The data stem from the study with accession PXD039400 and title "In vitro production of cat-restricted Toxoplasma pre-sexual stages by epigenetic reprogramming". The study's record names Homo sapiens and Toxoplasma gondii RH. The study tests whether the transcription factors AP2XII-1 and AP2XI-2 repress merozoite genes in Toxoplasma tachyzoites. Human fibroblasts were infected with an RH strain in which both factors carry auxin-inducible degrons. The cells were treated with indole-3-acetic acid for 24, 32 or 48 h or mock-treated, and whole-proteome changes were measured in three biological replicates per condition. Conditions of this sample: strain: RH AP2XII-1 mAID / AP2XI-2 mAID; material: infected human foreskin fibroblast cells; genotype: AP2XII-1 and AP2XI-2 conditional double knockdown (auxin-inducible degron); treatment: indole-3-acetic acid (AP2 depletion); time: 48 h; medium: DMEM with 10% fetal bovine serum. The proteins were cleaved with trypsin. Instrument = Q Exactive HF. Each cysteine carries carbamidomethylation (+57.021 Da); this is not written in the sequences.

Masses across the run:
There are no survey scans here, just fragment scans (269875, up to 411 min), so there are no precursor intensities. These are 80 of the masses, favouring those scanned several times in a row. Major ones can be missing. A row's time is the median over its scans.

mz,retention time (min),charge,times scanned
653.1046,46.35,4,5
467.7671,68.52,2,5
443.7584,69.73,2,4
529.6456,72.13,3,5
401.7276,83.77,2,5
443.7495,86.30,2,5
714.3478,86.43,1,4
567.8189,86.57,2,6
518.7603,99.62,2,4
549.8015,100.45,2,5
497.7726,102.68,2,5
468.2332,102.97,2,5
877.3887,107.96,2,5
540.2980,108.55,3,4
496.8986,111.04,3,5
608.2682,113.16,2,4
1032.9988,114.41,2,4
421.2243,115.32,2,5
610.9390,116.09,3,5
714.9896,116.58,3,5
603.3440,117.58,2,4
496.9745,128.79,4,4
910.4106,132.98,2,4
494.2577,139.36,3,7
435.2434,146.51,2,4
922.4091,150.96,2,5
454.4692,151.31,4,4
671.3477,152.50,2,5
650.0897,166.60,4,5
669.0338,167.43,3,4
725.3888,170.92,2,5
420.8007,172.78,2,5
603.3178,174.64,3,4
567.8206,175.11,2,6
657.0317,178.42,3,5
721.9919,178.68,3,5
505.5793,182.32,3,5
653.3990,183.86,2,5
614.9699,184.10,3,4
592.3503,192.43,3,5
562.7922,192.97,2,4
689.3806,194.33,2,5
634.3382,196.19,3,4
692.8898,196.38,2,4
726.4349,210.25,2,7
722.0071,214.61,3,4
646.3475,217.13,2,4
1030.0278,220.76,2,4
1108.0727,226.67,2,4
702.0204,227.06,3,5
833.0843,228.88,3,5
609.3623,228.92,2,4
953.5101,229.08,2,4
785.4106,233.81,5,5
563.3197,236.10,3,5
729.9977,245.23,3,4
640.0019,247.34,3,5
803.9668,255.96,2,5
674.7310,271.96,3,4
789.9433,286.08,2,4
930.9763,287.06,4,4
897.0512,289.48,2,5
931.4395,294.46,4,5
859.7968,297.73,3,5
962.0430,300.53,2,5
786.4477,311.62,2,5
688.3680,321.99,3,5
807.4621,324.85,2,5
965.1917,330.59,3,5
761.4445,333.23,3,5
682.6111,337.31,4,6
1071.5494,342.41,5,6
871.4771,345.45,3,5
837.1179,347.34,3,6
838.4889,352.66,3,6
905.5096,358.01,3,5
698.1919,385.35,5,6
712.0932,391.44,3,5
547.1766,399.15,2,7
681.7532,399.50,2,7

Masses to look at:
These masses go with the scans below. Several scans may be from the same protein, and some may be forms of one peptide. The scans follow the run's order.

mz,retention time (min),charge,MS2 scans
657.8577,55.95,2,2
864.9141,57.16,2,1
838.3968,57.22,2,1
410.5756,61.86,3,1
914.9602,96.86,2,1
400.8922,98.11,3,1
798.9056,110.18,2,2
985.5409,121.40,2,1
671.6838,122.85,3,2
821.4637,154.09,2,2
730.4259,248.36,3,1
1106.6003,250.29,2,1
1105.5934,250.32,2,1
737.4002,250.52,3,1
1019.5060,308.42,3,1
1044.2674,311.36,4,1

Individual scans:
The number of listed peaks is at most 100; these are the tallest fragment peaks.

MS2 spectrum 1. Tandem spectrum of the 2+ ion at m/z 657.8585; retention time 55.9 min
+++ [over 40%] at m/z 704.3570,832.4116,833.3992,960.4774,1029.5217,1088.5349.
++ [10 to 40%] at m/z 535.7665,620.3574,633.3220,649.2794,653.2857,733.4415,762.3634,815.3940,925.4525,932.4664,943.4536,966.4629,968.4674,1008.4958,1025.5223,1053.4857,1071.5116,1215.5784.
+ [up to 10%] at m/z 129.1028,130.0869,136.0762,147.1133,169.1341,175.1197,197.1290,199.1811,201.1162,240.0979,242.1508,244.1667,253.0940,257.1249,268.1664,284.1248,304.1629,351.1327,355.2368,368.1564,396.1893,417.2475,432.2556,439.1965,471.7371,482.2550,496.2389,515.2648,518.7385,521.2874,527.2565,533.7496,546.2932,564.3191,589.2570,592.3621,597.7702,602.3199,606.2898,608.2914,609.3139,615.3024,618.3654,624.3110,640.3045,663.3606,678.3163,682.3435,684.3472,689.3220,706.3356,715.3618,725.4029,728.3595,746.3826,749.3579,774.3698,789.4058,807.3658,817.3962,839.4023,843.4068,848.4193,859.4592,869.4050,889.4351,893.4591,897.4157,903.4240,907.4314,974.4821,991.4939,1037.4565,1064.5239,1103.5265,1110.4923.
Assignments: 175.1197 [y1 +R] | 304.1629 [y2 +E] | 417.2475 [y3 +L] | 546.2932 [y4 +E] | 633.3220 [y5 +S] | 704.3570 [y6 +A] | 832.4116 [y7 +Q] | 960.4774 [y8 +Q] | 1088.5349 [y9 +Q] | 355.2368 [b3 +LLQ] | 815.3940 [y7-NH3] | 943.4536 [y8-NH3] | 471.7371 [y8-H2O++] | 1071.5116 [y9-NH3] | 535.7665 [y9-H2O++] | 199.1811 [a2] | 242.1508 [internal LQ] | 257.1249 [internal QQ]
Best candidate: LLQQQASELER
Confidence: 0.99
Source protein: Uncharacterized protein (BN1205_057920, B9QJ77, Toxoplasma gondii)
Likely also present: VGEPVALSEEER [z=2] - 649.2794 [y5] | 762.3634 [y6] | 833.3992 [y7] | 932.4664 [y8] | 1029.5217 [y9]

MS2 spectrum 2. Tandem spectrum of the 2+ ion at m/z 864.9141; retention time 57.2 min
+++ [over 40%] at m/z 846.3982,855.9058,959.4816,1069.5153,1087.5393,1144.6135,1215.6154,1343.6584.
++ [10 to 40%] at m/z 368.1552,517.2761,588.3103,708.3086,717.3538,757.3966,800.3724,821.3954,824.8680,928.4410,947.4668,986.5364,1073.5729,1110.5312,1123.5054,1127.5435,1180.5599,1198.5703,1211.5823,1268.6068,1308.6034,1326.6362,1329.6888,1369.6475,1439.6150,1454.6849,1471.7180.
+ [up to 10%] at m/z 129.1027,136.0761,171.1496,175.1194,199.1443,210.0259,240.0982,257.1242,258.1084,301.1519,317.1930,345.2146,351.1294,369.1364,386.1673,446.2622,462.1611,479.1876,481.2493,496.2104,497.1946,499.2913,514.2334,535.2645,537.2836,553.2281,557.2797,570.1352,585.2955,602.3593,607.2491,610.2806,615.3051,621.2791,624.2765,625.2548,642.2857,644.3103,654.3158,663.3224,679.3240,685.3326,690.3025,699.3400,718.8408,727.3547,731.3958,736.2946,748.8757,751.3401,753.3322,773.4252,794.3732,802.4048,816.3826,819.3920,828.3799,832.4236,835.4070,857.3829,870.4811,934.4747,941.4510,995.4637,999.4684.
Assignments: 175.1194 [y1 +R] | 317.1930 [y3 +AA] | 517.2761 [y5 +AE] | 588.3103 [y6 +A] | 717.3538 [y7 +E] | 846.3982 [y8 +E] | 959.4816 [y9 +L] | 1087.5393 [y10 +Q] | 1343.6584 [y12 +QQ] | 1471.7180 [y13 +Q] | 258.1084 [b2 +QE] | 386.1673 [b3 +Q] | 642.2857 [b5 +QQ] | 699.3400 [y7-H2O] | 828.3799 [y8-H2O] | 535.2645 [y10-H2O++] | 1198.5703 [y11-NH3] | 1326.6362 [y12-NH3] | 663.3224 [y12-H2O++] | 1454.6849 [y13-NH3] | 727.3547 [y13-H2O++] | 240.0982 [b2-H2O] | 368.1552 [b3-H2O] | 624.2765 [b5-H2O] | 625.2548 [b5-NH3] | 1123.5054 [b9-H2O] | 855.9058 [precursor-H2O++] | 257.1242 [internal QQ]
Best candidate: QEQQQQLEEAAEAAR
Confidence: 0.99
Source protein: Uncharacterized protein (BN1205_057920, B9QJ77, Toxoplasma gondii)

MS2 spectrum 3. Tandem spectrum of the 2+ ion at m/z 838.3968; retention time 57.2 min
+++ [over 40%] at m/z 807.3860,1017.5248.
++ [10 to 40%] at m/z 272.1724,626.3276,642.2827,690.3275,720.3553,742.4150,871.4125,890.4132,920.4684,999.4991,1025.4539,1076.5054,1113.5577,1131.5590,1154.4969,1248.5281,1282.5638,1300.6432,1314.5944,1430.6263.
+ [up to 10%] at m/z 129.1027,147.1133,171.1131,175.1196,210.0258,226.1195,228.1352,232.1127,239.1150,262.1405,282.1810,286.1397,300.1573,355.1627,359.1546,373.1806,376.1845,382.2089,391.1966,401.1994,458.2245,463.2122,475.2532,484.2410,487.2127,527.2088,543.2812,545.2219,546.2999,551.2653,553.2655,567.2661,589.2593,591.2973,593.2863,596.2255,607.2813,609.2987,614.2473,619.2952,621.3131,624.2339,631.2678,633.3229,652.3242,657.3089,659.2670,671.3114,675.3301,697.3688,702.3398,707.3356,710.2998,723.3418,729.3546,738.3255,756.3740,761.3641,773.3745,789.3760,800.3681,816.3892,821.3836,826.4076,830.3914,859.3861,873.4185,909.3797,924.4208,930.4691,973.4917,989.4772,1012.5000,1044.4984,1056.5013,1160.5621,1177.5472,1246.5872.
Assignments: 147.1133 [y1 +K] | 262.1405 [y2 +D] | 376.1845 [y3 +N] | 475.2532 [y4 +V] | 633.3229 [y6 +SA] | 720.3553 [y7 +S] | 807.3860 [y8 +S] | 920.4684 [y9 +L] | 1017.5248 [y10 +P] | 1131.5590 [y11 +N] | 1246.5872 [y12 +D] | 171.1131 [b2 +LG] | 286.1397 [b3 +D] | 545.2219 [b6 +SGD] | 659.2670 [b7 +N] | 129.1027 [y1-H2O] | 359.1546 [y3-NH3] | 458.2245 [y4-NH3] | 702.3398 [y7-H2O] | 789.3760 [y8-H2O] | 1113.5577 [y11-H2O] | 355.1627 [b4-H2O] | 527.2088 [b6-H2O] | 1025.4539 [b11-H2O] | 631.2678 [a7] | 543.2812 [internal PLSSSA]
Best candidate: LGDSGDNPLSSSAVNDK
Confidence: 0.99
Source protein: Uncharacterized protein (BN1205_057920, B9QJ77, Toxoplasma gondii)
Likely also present: VSLEATSVEAPGGGM(ox)QK [z=2] - 690.3275 [y7] | 761.3641 [y8] | 989.4772 [y10] | 1076.5054 [y11]

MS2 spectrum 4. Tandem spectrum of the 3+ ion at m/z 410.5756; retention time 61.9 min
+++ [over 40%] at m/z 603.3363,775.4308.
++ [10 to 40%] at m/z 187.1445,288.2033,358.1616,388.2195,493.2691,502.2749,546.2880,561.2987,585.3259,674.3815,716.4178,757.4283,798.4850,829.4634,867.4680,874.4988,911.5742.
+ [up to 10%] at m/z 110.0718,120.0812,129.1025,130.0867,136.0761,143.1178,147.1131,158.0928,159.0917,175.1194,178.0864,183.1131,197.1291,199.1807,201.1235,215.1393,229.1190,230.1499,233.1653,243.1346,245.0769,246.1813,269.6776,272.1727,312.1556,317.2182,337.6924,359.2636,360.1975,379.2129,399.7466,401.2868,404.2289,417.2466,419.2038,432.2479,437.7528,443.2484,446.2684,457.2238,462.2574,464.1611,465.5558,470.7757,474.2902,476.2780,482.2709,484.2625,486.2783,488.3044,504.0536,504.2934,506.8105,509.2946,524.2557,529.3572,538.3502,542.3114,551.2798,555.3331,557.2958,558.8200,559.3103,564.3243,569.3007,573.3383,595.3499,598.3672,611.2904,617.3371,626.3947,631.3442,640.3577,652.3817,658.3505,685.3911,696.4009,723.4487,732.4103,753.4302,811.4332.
Assignments: 175.1194 [y1 +R] | 288.2033 [y2 +L] | 417.2466 [y3 +E] | 546.2880 [y4 +E] | 674.3815 [y5 +K] | 337.6924 [y5++] | 775.4308 [y6 +T] | 388.2195 [y6++] | 874.4988 [y7 +V] | 437.7528 [y7++] | 502.2749 [y8++ +E] | 558.8200 [y9++ +L] | 158.0928 [y1-NH3] | 379.2129 [y6-H2O++] | 493.2691 [y8-H2O++] | 199.1807 [a2] | 443.2484 [internal LEVT]
Best candidate: LLEVTKEELR
Confidence: 0.99
Source protein: Uncharacterized protein (BN1205_057920, B9QJ77, Toxoplasma gondii)
Likely also present: TLEDIVK [z=2] - 147.1131 [y1] | 215.1393 [b2] | 246.1813 [y2] | 359.2636 [y3] | 474.2902 [y4] | 603.3363 [y5] | 716.4178 [y6]

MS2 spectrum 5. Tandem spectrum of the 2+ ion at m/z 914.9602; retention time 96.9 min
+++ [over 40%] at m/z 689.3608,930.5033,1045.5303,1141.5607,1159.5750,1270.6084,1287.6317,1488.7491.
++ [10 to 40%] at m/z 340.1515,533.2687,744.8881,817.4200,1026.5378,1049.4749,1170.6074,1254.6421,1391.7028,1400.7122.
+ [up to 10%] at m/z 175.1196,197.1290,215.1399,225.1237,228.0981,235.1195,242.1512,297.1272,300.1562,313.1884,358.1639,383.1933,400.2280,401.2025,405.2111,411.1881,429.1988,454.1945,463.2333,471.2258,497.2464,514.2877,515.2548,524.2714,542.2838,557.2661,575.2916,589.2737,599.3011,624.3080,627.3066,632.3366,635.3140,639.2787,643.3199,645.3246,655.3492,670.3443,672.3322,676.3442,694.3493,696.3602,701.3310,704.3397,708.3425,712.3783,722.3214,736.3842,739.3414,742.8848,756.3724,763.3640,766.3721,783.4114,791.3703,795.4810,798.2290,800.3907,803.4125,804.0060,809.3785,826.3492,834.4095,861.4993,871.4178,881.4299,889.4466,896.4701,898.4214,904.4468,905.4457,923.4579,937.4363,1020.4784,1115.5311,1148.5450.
Assignments: 175.1196 [y1 +R] | 405.2111 [y3 +TE] | 533.2687 [y4 +Q] | 632.3366 [y5 +V] | 689.3608 [y6 +G] | 817.4200 [y7 +Q] | 930.5033 [y8 +L] | 1045.5303 [y9 +D] | 1159.5750 [y10 +N] | 1287.6317 [y11 +Q] | 1400.7122 [y12 +L] | 736.3842 [y13++ +A] | 358.1639 [b3 +EID] | 429.1988 [b4 +A] | 542.2838 [b5 +L] | 670.3443 [b6 +Q] | 515.2548 [y4-H2O] | 672.3322 [y6-NH3] | 800.3907 [y7-NH3] | 1141.5607 [y10-H2O] | 1270.6084 [y11-NH3] | 635.3140 [y11-H2O++] | 225.1237 [b2-H2O] | 340.1515 [b3-H2O] | 411.1881 [b4-H2O] | 524.2714 [b5-H2O] | 766.3721 [b7-H2O] | 215.1399 [a2] | 401.2025 [a4] | 514.2877 [a5] | 242.1512 [internal LQ] | 300.1562 [internal IDA] | 313.1884 [internal ALQ]
Best candidate: EIDALQNDLQGVQTER
Confidence: 0.99
Source protein: Uncharacterized protein (BN1205_057920, B9QJ77, Toxoplasma gondii)

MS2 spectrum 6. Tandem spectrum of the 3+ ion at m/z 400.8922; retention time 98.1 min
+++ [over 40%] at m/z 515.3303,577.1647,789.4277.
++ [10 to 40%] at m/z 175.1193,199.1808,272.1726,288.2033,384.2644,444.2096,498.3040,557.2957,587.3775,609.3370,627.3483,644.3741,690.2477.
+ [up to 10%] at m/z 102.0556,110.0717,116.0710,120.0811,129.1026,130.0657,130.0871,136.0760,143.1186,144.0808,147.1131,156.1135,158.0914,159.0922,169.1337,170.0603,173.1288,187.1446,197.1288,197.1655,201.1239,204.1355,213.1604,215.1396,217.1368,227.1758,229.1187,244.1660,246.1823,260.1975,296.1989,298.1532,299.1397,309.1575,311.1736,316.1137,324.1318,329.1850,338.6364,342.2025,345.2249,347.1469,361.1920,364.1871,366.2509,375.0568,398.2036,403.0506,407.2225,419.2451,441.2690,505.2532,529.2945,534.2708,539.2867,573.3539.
Assignments: 175.1193 [y1 +R] | 288.2033 [y2 +L] | 515.3303 [y4 +NL] | 644.3741 [y5 +E] | 329.1850 [b3 +KAE] | 444.2096 [b4 +D] | 557.2957 [b5 +L] | 158.0914 [y1-NH3] | 384.2644 [y3-NH3] | 498.3040 [y4-NH3] | 627.3483 [y5-NH3] | 311.1736 [b3-H2O] | 539.2867 [b5-H2O] | 316.1137 [internal AED] | 102.0556 [Imm-E]
Best candidate: KAEDLENLLR
Confidence: 0.99
Source protein: Uncharacterized protein (BN1205_057920, B9QJ77, Toxoplasma gondii)

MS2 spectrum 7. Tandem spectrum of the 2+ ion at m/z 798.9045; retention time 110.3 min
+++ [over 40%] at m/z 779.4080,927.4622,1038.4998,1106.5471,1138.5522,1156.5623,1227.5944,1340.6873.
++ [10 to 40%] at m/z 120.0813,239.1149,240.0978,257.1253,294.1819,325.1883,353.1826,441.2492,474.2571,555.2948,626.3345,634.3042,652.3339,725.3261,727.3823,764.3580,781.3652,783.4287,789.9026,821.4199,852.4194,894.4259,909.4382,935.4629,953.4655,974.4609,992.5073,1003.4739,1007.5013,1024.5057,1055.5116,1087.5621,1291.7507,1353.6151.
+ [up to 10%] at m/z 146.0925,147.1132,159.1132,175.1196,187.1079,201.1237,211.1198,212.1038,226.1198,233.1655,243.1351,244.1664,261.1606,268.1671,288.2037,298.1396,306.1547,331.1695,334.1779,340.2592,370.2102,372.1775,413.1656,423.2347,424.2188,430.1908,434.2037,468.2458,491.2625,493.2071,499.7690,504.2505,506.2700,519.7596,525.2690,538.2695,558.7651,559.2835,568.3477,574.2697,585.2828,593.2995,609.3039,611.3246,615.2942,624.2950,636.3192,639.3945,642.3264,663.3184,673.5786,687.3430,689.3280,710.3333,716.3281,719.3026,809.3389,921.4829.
Assignments: 147.1132 [y1 +K] | 294.1819 [y2 +F] | 555.2948 [y4 +NF] | 626.3345 [y5 +A] | 727.3823 [y6 +T] | 927.4622 [y8 +EA] | 1055.5116 [y9 +Q] | 1227.5944 [y11 +AT] | 1340.6873 [y12 +L] | 257.1253 [b2 +QQ] | 370.2102 [b3 +L] | 441.2492 [b4 +A] | 1156.5623 [b11] | 538.2695 [y4-NH3] | 609.3039 [y5-NH3] | 1038.4998 [y9-NH3] | 239.1149 [b2-H2O] | 240.0978 [b2-NH3] | 353.1826 [b3-NH3] | 423.2347 [b4-H2O] | 424.2188 [b4-NH3] | 525.2690 [b5-NH3] | 852.4194 [b8-H2O] | 953.4655 [b9-H2O] | 1024.5057 [b10-H2O] | 1138.5522 [b11-H2O] | 789.9026 [precursor-H2O++] | 434.2037 [internal TANF] | 120.0813 [Imm-F]
Best candidate: QQLATQEATANFFK
Confidence: 0.99
Source protein: Uncharacterized protein (BN1205_057920, B9QJ77, Toxoplasma gondii)

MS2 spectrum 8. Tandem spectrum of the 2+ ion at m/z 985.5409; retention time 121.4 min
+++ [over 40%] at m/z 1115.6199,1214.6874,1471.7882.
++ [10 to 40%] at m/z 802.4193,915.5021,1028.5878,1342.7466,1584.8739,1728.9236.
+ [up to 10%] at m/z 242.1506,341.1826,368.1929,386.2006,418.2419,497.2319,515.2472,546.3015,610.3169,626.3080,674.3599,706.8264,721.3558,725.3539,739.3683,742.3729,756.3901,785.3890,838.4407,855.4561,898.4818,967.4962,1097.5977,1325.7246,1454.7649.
Assignments: 418.2419 [y4] | 546.3015 [y5 +Q] | 674.3599 [y6 +Q] | 802.4193 [y7 +Q] | 915.5021 [y8 +L] | 1028.5878 [y9 +L] | 1115.6199 [y10 +S] | 1214.6874 [y11 +V] | 1342.7466 [y12 +Q] | 1471.7882 [y13 +E] | 1584.8739 [y14 +L] | 1728.9236 [y16 +GS] | 242.1506 [b2 +LQ] | 386.2006 [b4 +GS] | 756.3901 [b7 +LEQ] | 855.4561 [b8 +V] | 785.3890 [y7-NH3] | 898.4818 [y8-NH3] | 1325.7246 [y12-NH3] | 1454.7649 [y13-NH3] | 368.1929 [b4-H2O] | 610.3169 [b6-H2O] | 739.3683 [b7-NH3]
Best candidate: LQGSLEQVSLLQQQTAAR
Confidence: 0.99
Source protein: Uncharacterized protein (BN1205_057920, B9QJ77, Toxoplasma gondii)

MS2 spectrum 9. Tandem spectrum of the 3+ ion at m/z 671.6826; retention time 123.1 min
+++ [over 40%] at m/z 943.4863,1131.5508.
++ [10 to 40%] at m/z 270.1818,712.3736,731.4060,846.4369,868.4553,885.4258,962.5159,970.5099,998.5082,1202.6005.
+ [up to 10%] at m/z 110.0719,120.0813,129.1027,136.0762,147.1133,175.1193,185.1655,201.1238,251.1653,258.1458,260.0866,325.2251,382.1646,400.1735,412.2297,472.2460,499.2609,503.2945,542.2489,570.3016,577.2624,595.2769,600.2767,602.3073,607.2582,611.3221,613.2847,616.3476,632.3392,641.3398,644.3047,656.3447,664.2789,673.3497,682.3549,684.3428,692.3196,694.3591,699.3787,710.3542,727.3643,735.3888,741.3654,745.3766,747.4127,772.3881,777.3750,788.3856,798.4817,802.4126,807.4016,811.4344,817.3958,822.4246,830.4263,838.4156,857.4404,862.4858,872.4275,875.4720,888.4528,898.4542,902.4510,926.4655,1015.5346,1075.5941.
Assignments: 147.1133 [y1 +K] | 412.2297 [y3 +HQ] | 499.2609 [y4 +S] | 570.3016 [y5 +A] | 641.3398 [y6 +A] | 712.3736 [y7 +A] | 811.4344 [y8 +V] | 868.4553 [y9 +G] | 1015.5346 [y10 +F] | 684.3428 [b6] | 741.3654 [b7 +G] | 885.4258 [b9 +GS] | 998.5082 [b10 +L] | 1202.6005 [b12 +FG] | 129.1027 [y1-H2O] | 258.1458 [y2-NH3] | 694.3591 [y7-H2O] | 656.3447 [y14-H2O++] | 807.4016 [y17-NH3++] | 970.5099 [a10] | 110.0719 [Imm-H] | 120.0813 [Imm-F]
Best candidate: ERPGPFGGSLFGVAAASHQK
Confidence: 0.99
Source protein: Uncharacterized protein (BN1205_057920, B9QJ77, Toxoplasma gondii)
Likely also present: VLGMPDVETAVGR [z=2] - 175.1193 [y1] | 270.1818 [b3] | 503.2945 [y5] | 632.3392 [y6] | 731.4060 [y7] | 846.4369 [y8] | 943.4863 [y9] | 1131.5508 [y11]

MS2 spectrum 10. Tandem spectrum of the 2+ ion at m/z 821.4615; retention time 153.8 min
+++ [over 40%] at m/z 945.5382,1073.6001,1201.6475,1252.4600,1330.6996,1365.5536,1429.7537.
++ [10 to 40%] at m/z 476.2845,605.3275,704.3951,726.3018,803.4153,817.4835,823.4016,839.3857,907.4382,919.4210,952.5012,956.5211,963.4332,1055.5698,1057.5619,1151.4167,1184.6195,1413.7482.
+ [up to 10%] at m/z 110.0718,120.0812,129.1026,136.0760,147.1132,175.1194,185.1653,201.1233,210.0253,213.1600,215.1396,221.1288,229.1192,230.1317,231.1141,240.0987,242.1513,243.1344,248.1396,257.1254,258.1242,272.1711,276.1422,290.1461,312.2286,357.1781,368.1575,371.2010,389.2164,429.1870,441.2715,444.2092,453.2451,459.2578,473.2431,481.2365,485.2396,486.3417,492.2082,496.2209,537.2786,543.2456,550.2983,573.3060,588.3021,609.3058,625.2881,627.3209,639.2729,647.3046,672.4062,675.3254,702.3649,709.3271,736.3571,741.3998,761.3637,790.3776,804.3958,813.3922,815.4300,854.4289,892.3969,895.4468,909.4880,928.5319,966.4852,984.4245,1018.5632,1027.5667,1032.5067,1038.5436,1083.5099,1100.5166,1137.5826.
Assignments: 175.1194 [y1 +R] | 476.2845 [y4 +SLT] | 605.3275 [y5 +E] | 704.3951 [y6 +V] | 817.4835 [y7 +L] | 945.5382 [y8 +Q] | 1073.6001 [y9 +Q] | 1201.6475 [y10 +Q] | 1330.6996 [y11 +E] | 213.1600 [b2 +LV] | 312.2286 [b3 +V] | 441.2715 [b4 +E] | 459.2578 [y4-NH3] | 588.3021 [y5-NH3] | 1184.6195 [y10-NH3] | 185.1653 [a2] | 201.1233 [internal SL] | 215.1396 [internal LT] | 229.1192 [internal VE] | 242.1513 [internal QL] | 257.1254 [internal QQ] | 357.1781 [internal VEQ] | 485.2396 [internal VEQQ]
Best candidate: LVVEQQQLVESLTR
Confidence: 0.99
Source protein: Uncharacterized protein (BN1205_057920, B9QJ77, Toxoplasma gondii)

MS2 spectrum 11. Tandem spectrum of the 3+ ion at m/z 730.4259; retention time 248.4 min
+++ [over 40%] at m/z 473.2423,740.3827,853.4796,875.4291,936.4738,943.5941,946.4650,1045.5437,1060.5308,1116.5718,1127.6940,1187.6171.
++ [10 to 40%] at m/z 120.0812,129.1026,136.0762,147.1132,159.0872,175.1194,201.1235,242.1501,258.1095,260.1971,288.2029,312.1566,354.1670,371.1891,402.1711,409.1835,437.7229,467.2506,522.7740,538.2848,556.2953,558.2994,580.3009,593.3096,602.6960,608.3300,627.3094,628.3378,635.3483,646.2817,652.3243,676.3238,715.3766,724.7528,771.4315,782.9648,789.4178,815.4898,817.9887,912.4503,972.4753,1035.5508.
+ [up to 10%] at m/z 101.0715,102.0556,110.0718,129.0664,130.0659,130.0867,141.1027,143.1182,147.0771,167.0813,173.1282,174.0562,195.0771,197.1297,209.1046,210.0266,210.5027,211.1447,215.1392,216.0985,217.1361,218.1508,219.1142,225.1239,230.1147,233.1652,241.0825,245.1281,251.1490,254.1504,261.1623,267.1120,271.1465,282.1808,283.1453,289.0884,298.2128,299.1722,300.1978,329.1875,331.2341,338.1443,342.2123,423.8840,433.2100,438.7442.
Assignments: 147.1132 [y1 +K] | 260.1971 [y2 +L] | 331.2341 [y3 +A] | 815.4898 [y7] | 943.5941 [y8 +K] | 1127.6940 [y10 +AL] | 817.9887 [y15++] | 853.4796 [y16++ +A] | 258.1095 [b2 +QE] | 371.1891 [b3 +L] | 129.1026 [y1-H2O] | 130.0867 [y1-NH3] | 241.0825 [b2-NH3] | 354.1670 [b3-NH3] | 467.2506 [b4-NH3] | 538.2848 [b5-NH3] | 608.3300 [b6-H2O] | 875.4291 [b8-NH3] | 437.7229 [b8-H2O++] | 946.4650 [b9-NH3] | 473.2423 [b9-H2O++] | 1045.5437 [b10-NH3] | 522.7740 [b10-H2O++] | 1116.5718 [b11-NH3] | 558.2994 [b11-H2O++] | 101.0715 [a1] | 230.1147 [a2] | 724.7528 [precursor-NH3+++] | 209.1046 [internal AH] | 242.1501 [internal AVA] | 298.2128 [internal LLA] | 338.1443 [internal AHE] | 409.1835 [internal AAHE] | 102.0556 [Imm-E] | 110.0718 [Imm-H]
Best candidate: QELLAAHEAVALKEELLALK
Confidence: 0.99
Source protein: Uncharacterized protein (BN1205_057920, B9QJ77, Toxoplasma gondii)

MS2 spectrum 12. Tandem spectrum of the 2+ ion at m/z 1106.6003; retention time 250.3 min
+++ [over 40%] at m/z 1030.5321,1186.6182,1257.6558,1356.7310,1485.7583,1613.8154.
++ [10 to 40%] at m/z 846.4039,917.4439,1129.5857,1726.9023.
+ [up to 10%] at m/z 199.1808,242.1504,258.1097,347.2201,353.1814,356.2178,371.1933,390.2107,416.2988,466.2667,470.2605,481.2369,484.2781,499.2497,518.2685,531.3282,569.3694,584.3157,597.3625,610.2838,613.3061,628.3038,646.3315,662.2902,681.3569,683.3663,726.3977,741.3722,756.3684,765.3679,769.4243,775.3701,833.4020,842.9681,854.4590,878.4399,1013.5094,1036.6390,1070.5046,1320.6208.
Assignments: 390.2107 [y3 +QSR] | 518.2685 [y4 +Q] | 646.3315 [y5 +Q] | 775.3701 [y6 +E] | 846.4039 [y7 +A] | 917.4439 [y8 +A] | 1030.5321 [y9 +L] | 1129.5857 [y10 +V] | 1186.6182 [y11 +G] | 1257.6558 [y12 +A] | 1356.7310 [y13 +V] | 1485.7583 [y14 +E] | 1613.8154 [y15 +Q] | 1726.9023 [y16 +L] | 356.2178 [b3 +LIE] | 484.2781 [b4 +Q] | 597.3625 [b5 +L] | 854.4590 [b7 +QE] | 628.3038 [y5-H2O] | 1013.5094 [y9-NH3] | 466.2667 [b4-H2O] | 199.1808 [a2] | 569.3694 [a5] | 242.1504 [internal QL] | 258.1097 [internal EQ] | 353.1814 [internal IEQ-H2O] | 371.1933 [internal IEQ] | 470.2605 [internal LQEV] | 499.2497 [internal EQLQ]
Best candidate: LIEQLQEVAGVLAAEQQQSR selected as M+2
Confidence: 0.99
Source protein: Uncharacterized protein (BN1205_057920, B9QJ77, Toxoplasma gondii)

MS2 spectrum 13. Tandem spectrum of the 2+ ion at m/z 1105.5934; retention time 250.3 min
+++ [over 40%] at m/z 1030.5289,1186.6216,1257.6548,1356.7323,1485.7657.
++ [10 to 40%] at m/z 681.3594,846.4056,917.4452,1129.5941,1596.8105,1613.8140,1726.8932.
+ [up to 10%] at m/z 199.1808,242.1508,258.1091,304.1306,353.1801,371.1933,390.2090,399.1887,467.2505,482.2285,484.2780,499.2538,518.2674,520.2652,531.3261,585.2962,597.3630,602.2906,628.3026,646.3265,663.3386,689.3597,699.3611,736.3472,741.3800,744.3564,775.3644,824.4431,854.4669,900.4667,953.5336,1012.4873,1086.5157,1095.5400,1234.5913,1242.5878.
Assignments: 390.2090 [y3 +QSR] | 518.2674 [y4 +Q] | 646.3265 [y5 +Q] | 775.3644 [y6 +E] | 846.4056 [y7 +A] | 917.4452 [y8 +A] | 1030.5289 [y9 +L] | 1129.5941 [y10 +V] | 1186.6216 [y11 +G] | 1257.6548 [y12 +A] | 1356.7323 [y13 +V] | 1485.7657 [y14 +E] | 1613.8140 [y15 +Q] | 1726.8932 [y16 +L] | 484.2780 [b4] | 597.3630 [b5 +L] | 854.4669 [b7 +QE] | 953.5336 [b8 +V] | 585.2962 [y11-NH3++] | 1596.8105 [y15-NH3] | 467.2505 [b4-NH3] | 199.1808 [a2] | 242.1508 [internal QL] | 258.1091 [internal EQ] | 353.1801 [internal IEQ-H2O] | 371.1933 [internal IEQ] | 499.2538 [internal EQLQ]
Best candidate: LIEQLQEVAGVLAAEQQQSR
Confidence: 0.99
Source protein: Uncharacterized protein (BN1205_057920, B9QJ77, Toxoplasma gondii)

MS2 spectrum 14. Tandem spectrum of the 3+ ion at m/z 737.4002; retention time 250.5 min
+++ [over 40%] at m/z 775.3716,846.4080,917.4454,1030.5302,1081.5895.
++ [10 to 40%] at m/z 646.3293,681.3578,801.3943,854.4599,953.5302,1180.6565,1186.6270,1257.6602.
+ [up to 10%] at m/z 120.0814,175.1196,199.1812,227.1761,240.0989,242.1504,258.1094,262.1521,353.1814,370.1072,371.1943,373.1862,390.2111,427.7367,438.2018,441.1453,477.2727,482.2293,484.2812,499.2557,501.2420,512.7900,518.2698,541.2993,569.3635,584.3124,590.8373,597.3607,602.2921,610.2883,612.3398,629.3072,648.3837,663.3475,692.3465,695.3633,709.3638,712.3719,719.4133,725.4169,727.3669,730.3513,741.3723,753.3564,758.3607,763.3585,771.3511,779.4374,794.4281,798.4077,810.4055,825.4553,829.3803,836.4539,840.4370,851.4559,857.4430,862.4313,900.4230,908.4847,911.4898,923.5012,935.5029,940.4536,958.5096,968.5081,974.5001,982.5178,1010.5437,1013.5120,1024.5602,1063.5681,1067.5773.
Same neutral mass as scan 13, at another charge and at about the same time. Shared peaks include that scan's y4, y5, y6, y7, y8, y9, y11 and y12.
Assignments: 175.1196 [y1 +R] | 262.1521 [y2 +S] | 390.2111 [y3 +Q] | 518.2698 [y4 +Q] | 646.3293 [y5 +Q] | 775.3716 [y6 +E] | 846.4080 [y7 +A] | 917.4454 [y8 +A] | 1030.5302 [y9 +L] | 1186.6270 [y11 +GV] | 1257.6602 [y12 +A] | 227.1761 [b2 +LI] | 484.2812 [b4 +EQ] | 597.3607 [b5 +L] | 725.4169 [b6 +Q] | 854.4599 [b7 +E] | 953.5302 [b8 +V] | 1024.5602 [b9 +A] | 1081.5895 [b10 +G] | 1180.6565 [b11 +V] | 373.1862 [y3-NH3] | 501.2420 [y4-NH3] | 629.3072 [y5-NH3] | 829.3803 [y7-NH3] | 900.4230 [y8-NH3] | 1013.5120 [y9-NH3] | 798.4077 [y15-H2O++] | 836.4539 [b7-H2O] | 199.1812 [a2] | 569.3635 [a5] | 240.0989 [internal EQ-H2O] | 242.1504 [internal QL] | 258.1094 [internal EQ] | 353.1814 [internal IEQ-H2O] | 371.1943 [internal IEQ] | 499.2557 [internal EQLQ]
Best candidate: LIEQLQEVAGVLAAEQQQSR
Confidence: 0.99
Source protein: Uncharacterized protein (BN1205_057920, B9QJ77, Toxoplasma gondii)

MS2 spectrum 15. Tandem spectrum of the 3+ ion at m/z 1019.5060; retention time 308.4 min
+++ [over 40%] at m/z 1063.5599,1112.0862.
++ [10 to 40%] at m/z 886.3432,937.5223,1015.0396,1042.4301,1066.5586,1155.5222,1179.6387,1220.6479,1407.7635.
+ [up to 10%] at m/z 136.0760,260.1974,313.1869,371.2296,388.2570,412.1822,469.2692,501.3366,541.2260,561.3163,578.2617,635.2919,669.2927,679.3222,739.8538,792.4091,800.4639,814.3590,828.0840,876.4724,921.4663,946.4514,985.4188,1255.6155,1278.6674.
Assignments: 260.1974 [y2 +LK] | 388.2570 [y3 +Q] | 501.3366 [y4 +L] | 800.4639 [y7 +NNA] | 937.5223 [y8 +H] | 469.2692 [y8++] | 1066.5586 [y9 +E] | 1179.6387 [y10 +L] | 1407.7635 [y12 +EV] | 412.1822 [b5] | 541.2260 [b6 +E] | 886.3432 [b9 +ETD] | 985.4188 [b10 +V] | 1042.4301 [b11 +G] | 1155.5222 [b12 +L] | 371.2296 [y3-NH3] | 313.1869 [internal ALQ] | 136.0760 [Imm-Y]
Best candidate: PAGGEEETDVGLLSYMEVLEHNNALQLK
Confidence: 0.99
Source protein: Uncharacterized protein (BN1205_057920, B9QJ77, Toxoplasma gondii)

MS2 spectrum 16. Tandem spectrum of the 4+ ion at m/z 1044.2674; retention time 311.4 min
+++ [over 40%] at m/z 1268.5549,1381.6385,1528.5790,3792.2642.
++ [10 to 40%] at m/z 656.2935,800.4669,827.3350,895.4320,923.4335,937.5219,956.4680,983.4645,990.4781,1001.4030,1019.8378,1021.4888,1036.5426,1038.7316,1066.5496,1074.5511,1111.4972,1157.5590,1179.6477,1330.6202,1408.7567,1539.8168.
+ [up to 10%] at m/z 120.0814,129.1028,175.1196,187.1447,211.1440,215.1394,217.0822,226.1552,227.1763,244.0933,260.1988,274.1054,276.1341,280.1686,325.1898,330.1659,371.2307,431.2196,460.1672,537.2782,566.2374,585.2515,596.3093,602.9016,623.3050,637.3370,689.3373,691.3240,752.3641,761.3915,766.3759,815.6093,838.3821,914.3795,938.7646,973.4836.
Assignments: 260.1988 [y2 +LK] | 800.4669 [y7] | 937.5219 [y8 +H] | 1066.5496 [y9 +E] | 1179.6477 [y10 +L] | 1036.5426 [y18++] | 990.4781 [y37++++] | 215.1394 [b2 +TL] | 330.1659 [b3 +D] | 431.2196 [b4 +T] | 129.1028 [y1-H2O] | 371.2307 [y3-NH3] | 761.3915 [y13-NH3++] | 585.2515 [b6-H2O] | 656.2935 [b7-H2O] | 187.1447 [a2] | 120.0814 [Imm-F]
Best candidate: TLDTDGAFAPKPAGGEEETDVGLLSYMEVLEHNNALQLK selected as M+1
Confidence: 0.60
Source protein: Uncharacterized protein (BN1205_057920, B9QJ77, Toxoplasma gondii), if the peptide is right

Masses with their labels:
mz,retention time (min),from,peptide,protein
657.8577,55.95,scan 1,LLQQQASELER,Uncharacterized protein (B9QJ77)
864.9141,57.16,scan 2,QEQQQQLEEAAEAAR,Uncharacterized protein (B9QJ77)
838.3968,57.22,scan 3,LGDSGDNPLSSSAVNDK,Uncharacterized protein (B9QJ77)
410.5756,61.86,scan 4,LLEVTKEELR,Uncharacterized protein (B9QJ77)
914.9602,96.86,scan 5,EIDALQNDLQGVQTER,Uncharacterized protein (B9QJ77)
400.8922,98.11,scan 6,KAEDLENLLR,Uncharacterized protein (B9QJ77)
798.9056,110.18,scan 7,QQLATQEATANFFK,Uncharacterized protein (B9QJ77)
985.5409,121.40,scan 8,LQGSLEQVSLLQQQTAAR,Uncharacterized protein (B9QJ77)
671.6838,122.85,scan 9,ERPGPFGGSLFGVAAASHQK,Uncharacterized protein (B9QJ77)
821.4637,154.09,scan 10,LVVEQQQLVESLTR,Uncharacterized protein (B9QJ77)
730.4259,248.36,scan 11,QELLAAHEAVALKEELLALK,Uncharacterized protein (B9QJ77)
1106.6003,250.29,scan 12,LIEQLQEVAGVLAAEQQQSR selected as M+2,Uncharacterized protein (B9QJ77)
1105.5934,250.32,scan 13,LIEQLQEVAGVLAAEQQQSR,Uncharacterized protein (B9QJ77)
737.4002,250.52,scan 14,LIEQLQEVAGVLAAEQQQSR,Uncharacterized protein (B9QJ77)
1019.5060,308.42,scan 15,PAGGEEETDVGLLSYMEVLEHNNALQLK,Uncharacterized protein (B9QJ77)
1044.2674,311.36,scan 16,TLDTDGAFAPKPAGGEEETDVGLLSYMEVLEHNNALQLK selected as M+1 (uncertain),"Uncharacterized protein (B9QJ77), if the peptide is right"

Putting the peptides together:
- Scans 1, 2, 3, 4, 5, 6, 7, 8, 9, 10, 11, 12, 13, 14 and 15: 13 peptides of Uncharacterized protein (BN1205_057920, B9QJ77, Toxoplasma gondii). These scans cover residues 92-102, 167-180, 232-246, 272-281, 296-315, 408-424, 550-569, 582-609, 638-653, 732-751, 762-775, 781-798 and 808-817 of its 2002 residues. Scan 16 may belong here too.